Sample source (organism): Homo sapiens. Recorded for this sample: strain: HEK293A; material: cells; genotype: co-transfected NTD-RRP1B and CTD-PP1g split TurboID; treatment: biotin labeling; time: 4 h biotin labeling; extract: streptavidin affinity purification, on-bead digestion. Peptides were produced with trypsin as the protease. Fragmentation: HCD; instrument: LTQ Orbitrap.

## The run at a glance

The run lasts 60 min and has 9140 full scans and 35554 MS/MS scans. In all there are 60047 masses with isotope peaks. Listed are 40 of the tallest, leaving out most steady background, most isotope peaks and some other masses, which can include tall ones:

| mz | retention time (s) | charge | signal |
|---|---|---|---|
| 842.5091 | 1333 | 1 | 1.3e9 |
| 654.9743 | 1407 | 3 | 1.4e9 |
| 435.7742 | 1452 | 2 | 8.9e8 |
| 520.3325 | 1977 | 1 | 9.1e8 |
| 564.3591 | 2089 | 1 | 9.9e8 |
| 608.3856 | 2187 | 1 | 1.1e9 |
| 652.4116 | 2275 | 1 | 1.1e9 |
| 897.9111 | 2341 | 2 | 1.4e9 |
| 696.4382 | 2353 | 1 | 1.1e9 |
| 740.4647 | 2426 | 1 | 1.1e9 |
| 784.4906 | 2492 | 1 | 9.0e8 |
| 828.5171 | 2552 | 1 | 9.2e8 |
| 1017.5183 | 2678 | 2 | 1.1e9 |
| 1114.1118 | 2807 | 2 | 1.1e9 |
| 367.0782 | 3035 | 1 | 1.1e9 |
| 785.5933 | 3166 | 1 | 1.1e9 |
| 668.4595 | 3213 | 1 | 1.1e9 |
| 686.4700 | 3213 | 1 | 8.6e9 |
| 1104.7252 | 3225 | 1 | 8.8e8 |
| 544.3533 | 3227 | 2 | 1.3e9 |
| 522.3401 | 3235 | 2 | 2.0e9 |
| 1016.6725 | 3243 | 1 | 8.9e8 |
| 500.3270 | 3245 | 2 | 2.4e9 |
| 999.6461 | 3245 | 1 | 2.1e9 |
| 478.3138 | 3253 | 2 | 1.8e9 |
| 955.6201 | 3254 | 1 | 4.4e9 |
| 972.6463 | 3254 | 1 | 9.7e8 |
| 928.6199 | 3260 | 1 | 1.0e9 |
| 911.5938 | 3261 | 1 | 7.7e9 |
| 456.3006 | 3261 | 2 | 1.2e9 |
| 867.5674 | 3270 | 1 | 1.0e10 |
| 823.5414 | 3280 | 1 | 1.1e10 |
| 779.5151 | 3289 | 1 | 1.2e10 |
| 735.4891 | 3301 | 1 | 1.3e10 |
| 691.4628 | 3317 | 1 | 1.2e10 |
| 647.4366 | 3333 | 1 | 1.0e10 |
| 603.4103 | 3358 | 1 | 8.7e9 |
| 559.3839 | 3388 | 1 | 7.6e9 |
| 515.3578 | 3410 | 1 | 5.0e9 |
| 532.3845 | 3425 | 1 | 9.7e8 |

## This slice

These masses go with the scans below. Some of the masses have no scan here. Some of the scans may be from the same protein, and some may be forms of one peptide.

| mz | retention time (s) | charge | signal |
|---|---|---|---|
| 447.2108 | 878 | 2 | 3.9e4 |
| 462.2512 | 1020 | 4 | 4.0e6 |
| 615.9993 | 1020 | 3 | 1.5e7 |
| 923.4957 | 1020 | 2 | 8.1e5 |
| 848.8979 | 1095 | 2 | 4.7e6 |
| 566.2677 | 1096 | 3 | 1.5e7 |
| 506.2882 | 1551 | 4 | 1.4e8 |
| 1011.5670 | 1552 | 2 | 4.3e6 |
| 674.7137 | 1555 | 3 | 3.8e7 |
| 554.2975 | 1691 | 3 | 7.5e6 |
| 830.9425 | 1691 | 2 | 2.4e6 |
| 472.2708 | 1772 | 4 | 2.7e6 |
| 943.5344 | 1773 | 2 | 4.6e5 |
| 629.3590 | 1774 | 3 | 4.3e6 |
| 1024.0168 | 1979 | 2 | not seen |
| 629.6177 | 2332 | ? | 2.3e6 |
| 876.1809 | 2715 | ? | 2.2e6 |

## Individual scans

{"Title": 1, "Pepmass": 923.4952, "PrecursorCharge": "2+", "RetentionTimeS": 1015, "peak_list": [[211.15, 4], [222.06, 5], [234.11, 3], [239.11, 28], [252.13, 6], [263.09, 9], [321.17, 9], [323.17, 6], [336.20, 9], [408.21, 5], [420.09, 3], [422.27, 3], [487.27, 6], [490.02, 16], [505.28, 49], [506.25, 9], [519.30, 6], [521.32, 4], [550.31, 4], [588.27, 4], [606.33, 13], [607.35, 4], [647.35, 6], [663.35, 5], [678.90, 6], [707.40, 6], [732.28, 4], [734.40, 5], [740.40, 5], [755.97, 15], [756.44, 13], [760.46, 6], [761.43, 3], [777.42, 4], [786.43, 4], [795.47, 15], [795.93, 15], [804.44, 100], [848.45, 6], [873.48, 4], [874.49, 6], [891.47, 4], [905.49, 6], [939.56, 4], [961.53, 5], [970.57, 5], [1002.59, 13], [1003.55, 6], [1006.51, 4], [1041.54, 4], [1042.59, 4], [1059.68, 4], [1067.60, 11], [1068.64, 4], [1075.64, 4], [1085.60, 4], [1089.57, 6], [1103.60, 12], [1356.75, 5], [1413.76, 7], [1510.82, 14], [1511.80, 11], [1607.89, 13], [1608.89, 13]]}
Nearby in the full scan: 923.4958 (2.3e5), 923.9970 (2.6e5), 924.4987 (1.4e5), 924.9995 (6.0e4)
Match: THPPGPAVQLNKTPSSSK
Confidence: secure, 99%
From: Ribosomal RNA processing protein 1 homolog B (RRP1B, Q14684)
Peak labels: y3 321.17, y4 408.21, y5 505.28, y6 606.33, y7 734.40, y8 848.45, y9 961.53, y10 1089.57, y13 1356.75, y13^2 678.90, y14 1413.76, y14^2 707.40, y15 1510.82, y16 1607.89, y16^2 804.44, b2 239.11, y5-H2O 487.27, y16-H2O^2 795.47, y16-NH3^2 795.93, PGPA internal 323.17, PPGPAV internal 519.30, y16 iso1 1608.89

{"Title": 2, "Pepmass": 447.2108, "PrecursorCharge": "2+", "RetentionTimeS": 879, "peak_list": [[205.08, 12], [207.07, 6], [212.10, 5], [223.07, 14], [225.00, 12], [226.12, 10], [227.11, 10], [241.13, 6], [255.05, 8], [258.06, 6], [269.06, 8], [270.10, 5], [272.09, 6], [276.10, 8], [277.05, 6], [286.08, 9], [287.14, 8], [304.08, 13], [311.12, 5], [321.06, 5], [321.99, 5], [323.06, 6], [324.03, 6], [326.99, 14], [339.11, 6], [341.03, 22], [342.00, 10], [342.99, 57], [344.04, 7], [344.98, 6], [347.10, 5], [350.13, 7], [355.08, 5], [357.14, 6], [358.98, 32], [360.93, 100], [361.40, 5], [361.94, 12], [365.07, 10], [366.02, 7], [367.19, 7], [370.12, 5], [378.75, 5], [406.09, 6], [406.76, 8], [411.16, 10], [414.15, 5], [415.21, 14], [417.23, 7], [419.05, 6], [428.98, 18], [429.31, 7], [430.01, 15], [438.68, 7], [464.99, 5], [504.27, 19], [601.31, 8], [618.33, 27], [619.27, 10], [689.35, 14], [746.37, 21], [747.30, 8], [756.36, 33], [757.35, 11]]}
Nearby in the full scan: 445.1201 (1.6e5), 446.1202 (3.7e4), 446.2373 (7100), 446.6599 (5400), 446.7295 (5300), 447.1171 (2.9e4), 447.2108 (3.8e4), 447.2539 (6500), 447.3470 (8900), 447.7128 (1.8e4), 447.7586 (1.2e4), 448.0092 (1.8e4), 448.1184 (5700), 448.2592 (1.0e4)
Match: M(+15.99)GANSLER
Confidence: probable, 90%
From: Heterogeneous nuclear ribonucleoprotein M (HNRNPM, P52272)
Peak labels: y3 417.23, y4 504.27, y6 689.35, y7 746.37, b3 276.10, y2-NH3 287.14, b3-CH4SO 212.10, prec-CH4SO^2 415.21, prec-NH3^2 438.68

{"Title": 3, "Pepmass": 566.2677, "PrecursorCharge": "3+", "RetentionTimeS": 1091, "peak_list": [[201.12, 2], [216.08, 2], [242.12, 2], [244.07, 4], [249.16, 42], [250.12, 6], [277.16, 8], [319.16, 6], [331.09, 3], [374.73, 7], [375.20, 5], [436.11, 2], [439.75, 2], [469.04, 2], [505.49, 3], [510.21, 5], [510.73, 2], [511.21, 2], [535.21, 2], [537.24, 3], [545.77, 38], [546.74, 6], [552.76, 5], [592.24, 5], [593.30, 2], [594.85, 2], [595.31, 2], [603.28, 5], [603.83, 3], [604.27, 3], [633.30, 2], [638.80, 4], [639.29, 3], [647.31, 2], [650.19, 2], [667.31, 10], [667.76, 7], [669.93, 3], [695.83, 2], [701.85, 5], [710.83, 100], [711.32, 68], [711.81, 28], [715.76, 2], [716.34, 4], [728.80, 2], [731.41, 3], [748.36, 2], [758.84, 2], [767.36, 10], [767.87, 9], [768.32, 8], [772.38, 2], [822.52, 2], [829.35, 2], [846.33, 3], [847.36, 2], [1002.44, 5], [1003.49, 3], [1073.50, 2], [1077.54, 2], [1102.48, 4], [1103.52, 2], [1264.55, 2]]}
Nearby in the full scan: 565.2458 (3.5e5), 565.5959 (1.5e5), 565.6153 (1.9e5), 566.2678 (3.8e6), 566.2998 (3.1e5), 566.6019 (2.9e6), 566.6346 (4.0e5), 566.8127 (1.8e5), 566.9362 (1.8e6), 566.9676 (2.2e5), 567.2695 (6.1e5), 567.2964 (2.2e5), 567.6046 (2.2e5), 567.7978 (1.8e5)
Match: YLSGADAGVDRGSESGR
Confidence: probable, 90%
From: BUD13 homolog (BUD13, Q9BRD0)
Peak labels: y7 748.36, y11^2 545.77, y12^2 603.28, y13^2 638.80, y14^2 667.31, y15^2 710.83, y16^2 767.36, b2 277.16, y10-NH3 1002.44, y11-NH3 1073.50, y11-NH3^2 537.24, y16-NH3^2 758.84, a2 249.16, LS internal 201.12, y16^2 iso1 767.87

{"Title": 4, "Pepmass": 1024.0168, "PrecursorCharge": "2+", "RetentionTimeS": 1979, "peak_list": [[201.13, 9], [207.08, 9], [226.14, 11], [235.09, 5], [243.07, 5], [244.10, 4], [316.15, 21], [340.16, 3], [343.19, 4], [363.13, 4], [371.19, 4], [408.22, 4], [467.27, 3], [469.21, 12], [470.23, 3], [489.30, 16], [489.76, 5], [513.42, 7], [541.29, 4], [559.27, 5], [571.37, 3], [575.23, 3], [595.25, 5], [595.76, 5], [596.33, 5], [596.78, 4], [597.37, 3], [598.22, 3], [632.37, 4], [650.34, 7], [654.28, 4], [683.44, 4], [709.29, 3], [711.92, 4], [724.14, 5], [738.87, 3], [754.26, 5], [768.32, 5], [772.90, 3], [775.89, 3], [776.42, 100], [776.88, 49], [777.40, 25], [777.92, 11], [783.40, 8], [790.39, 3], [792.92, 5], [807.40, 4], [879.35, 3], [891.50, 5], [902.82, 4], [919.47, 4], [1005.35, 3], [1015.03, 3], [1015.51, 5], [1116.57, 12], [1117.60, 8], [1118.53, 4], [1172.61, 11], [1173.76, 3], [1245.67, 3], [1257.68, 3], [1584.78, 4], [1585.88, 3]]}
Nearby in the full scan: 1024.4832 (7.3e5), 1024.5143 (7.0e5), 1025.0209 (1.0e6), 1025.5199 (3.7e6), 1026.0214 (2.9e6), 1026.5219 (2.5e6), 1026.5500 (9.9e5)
Match: SLDFPQNEPQIKNQFNK
Confidence: probable, 90%
From: Serum response factor-binding protein 1 (SRFBP1, Q8NEF9)
Peak labels: y3 408.22, y5 650.34, y7 891.50, y10 1245.67, y13 1584.78, y13^2 792.92, b2 201.13, b3 316.15, prec-H2O^2 1015.03, prec-NH3^2 1015.51

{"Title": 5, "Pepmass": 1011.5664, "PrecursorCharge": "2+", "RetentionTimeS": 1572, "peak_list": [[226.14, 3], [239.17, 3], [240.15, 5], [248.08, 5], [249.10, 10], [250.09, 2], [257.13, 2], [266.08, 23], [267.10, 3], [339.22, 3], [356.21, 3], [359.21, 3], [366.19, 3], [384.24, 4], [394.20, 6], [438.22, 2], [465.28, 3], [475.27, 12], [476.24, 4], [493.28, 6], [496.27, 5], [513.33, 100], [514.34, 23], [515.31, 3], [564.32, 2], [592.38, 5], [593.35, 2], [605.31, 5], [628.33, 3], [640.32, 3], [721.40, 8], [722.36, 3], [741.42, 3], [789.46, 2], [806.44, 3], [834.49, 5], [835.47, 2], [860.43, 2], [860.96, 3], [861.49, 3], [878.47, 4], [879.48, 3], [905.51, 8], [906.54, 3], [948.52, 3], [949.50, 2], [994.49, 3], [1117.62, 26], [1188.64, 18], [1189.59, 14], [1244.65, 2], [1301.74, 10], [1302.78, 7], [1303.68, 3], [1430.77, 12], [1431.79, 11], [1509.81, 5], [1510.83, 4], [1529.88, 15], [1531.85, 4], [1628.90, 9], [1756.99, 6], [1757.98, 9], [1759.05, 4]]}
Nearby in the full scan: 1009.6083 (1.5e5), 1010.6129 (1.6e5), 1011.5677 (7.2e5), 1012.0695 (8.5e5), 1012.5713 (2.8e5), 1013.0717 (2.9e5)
Match: HQKVVEIAPAAHLDPQLR
Confidence: secure, 99%
From: Pyruvate carboxylase, mitochondrial (PC, P11498)
Peak labels: y4 513.33, y5 628.33, y6 741.42, y7 878.47, y8 949.50, y10 1117.62, y11 1188.64, y12 1301.74, y13 1430.77, y14 1529.88, y15 1628.90, y16 1756.99, b3 394.20, b4 493.28, b5 592.38, b6 721.40, b7 834.49, b8 905.51, b14 1509.81, y15-NH3^2 806.44, b2-NH3 249.10, b4-H2O 475.27, b11-NH3^2 564.32, PAAHLD internal 605.31, y7 iso1 879.48, y13 iso1 1431.79, b14 iso1 1510.83, y16 iso1 1757.98

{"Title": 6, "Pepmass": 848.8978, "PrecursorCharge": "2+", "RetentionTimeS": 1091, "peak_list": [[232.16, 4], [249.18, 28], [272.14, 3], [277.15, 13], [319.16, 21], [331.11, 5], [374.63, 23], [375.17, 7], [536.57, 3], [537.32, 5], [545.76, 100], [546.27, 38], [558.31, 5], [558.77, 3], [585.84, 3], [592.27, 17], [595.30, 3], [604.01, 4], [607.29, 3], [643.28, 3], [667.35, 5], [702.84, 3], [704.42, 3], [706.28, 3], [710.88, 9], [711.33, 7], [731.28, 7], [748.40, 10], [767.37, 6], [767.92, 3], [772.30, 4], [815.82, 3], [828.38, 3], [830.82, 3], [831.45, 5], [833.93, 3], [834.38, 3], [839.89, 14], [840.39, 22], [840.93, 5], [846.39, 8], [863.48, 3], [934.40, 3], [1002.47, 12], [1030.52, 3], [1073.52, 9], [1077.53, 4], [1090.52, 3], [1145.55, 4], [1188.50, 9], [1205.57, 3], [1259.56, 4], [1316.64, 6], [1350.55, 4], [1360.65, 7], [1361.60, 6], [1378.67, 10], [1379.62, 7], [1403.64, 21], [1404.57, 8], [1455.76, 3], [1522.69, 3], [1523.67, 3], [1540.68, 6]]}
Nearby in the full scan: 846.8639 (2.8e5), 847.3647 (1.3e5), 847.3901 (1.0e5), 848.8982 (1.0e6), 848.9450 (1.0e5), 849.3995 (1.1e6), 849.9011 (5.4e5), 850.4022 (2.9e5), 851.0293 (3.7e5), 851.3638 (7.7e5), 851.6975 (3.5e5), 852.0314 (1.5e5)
Match: YLSGADAGVDRGSESGR
Confidence: secure, 99%
From: BUD13 homolog (BUD13, Q9BRD0)
Peak labels: y3 319.16, y6 592.27, y7 748.40, y11 1090.52, y11^2 545.76, y12 1205.57, y16^2 767.37, b2 277.15, b6 607.29, b9 834.38, b14 1378.67, b16 1522.69, y8-NH3 846.39, y10-NH3 1002.47, y11-NH3 1073.52, y12-NH3 1188.50, y13-NH3 1259.56, y15-NH3 1403.64, b12-NH3 1145.55, b14-H2O 1360.65, b14-NH3 1361.60, prec-H2O^2 839.89, prec-NH3^2 840.39, DR internal 272.14

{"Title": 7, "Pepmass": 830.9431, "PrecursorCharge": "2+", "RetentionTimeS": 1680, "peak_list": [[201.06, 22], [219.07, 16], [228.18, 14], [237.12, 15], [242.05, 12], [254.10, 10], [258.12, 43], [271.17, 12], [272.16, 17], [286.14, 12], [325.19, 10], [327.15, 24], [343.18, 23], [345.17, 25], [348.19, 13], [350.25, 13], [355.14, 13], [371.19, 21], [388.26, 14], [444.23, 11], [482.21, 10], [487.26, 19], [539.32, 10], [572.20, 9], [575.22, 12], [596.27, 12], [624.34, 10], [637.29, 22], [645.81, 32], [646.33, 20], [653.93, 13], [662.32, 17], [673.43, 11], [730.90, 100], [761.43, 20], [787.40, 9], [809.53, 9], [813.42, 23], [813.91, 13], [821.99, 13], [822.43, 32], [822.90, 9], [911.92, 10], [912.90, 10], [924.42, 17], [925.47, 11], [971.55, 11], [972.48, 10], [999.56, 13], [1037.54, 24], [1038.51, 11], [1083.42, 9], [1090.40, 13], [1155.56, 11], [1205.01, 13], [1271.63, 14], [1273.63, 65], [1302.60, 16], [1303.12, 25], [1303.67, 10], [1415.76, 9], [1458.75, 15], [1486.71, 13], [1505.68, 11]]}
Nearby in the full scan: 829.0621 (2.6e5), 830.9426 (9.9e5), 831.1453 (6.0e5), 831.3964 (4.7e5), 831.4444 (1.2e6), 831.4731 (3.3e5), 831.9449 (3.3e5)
Match: AEGIPRIYVSANSGAR
Confidence: secure, 99%
From: Acetyl-CoA carboxylase 1 (ACACA, Q13085)
Peak labels: y7 662.32, y9 924.42, y10 1037.54, y14^2 730.90, b3 258.12, b4 371.19, b6 624.34, b9 999.56, b12 1271.63, b14 1415.76, b15 1486.71, y12-NH3 1273.63, a15 1458.75, prec-NH3^2 822.43

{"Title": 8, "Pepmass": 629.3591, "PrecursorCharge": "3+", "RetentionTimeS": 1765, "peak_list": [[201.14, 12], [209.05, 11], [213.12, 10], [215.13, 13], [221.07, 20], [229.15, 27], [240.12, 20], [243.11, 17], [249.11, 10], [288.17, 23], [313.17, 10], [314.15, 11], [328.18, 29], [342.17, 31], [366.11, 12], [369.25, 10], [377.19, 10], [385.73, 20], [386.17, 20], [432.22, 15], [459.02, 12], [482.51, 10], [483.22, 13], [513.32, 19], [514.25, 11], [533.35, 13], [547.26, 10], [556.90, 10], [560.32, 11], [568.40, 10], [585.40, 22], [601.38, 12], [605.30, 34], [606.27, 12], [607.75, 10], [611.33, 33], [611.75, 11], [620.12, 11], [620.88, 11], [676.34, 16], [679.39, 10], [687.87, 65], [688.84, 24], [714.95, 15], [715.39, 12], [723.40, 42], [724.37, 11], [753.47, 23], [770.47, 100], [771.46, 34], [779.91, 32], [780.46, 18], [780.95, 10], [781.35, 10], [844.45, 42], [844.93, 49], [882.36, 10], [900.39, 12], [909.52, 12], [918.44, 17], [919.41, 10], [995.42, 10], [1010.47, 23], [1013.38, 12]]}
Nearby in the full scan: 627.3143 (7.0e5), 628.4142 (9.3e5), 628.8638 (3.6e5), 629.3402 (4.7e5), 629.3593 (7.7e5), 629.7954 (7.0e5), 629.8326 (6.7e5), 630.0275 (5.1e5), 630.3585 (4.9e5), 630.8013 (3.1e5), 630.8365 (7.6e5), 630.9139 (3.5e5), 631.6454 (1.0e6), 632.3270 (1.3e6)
Match: VVEIAPAAHLDPQLRTR
Confidence: probable, 90%
From: Pyruvate carboxylase, mitochondrial (PC, P11498)
Peak labels: y6 770.47, y6^2 385.73, y12^2 687.87, y13^2 723.40, y14^2 779.91, y15^2 844.45, b3 328.18, y12-NH3^2 679.39, PAAH internal 377.19, PAAHLD internal 605.30, y6 iso1 771.46

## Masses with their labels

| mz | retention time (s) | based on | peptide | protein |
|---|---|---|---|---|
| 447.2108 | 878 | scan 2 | M(+15.99)GANSLER | HNRNPM |
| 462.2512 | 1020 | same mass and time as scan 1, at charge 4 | THPPGPAVQLNKTPSSSK | RRP1B |
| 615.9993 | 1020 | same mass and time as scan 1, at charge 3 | THPPGPAVQLNKTPSSSK | RRP1B |
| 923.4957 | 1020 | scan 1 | THPPGPAVQLNKTPSSSK | RRP1B |
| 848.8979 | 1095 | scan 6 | YLSGADAGVDRGSESGR | BUD13 |
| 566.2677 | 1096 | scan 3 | YLSGADAGVDRGSESGR | BUD13 |
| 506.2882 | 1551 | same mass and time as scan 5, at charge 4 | HQKVVEIAPAAHLDPQLR | PC |
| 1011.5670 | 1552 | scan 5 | HQKVVEIAPAAHLDPQLR | PC |
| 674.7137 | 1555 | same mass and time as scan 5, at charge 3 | HQKVVEIAPAAHLDPQLR | PC |
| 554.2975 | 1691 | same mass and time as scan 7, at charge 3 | AEGIPRIYVSANSGAR | ACACA |
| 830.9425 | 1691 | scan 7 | AEGIPRIYVSANSGAR | ACACA |
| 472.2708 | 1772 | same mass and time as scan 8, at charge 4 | VVEIAPAAHLDPQLRTR | PC |
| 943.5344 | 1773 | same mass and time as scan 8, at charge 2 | VVEIAPAAHLDPQLRTR | PC |
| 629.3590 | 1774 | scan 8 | VVEIAPAAHLDPQLRTR | PC |
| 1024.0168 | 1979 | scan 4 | SLDFPQNEPQIKNQFNK | SRFBP1 |
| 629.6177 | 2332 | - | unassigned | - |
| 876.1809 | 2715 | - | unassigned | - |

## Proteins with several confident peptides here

- Scans 5 and 8: 2 peptides of Pyruvate carboxylase, mitochondrial (PC, P11498). These scans cover residues 271-290 of its 1178 residues.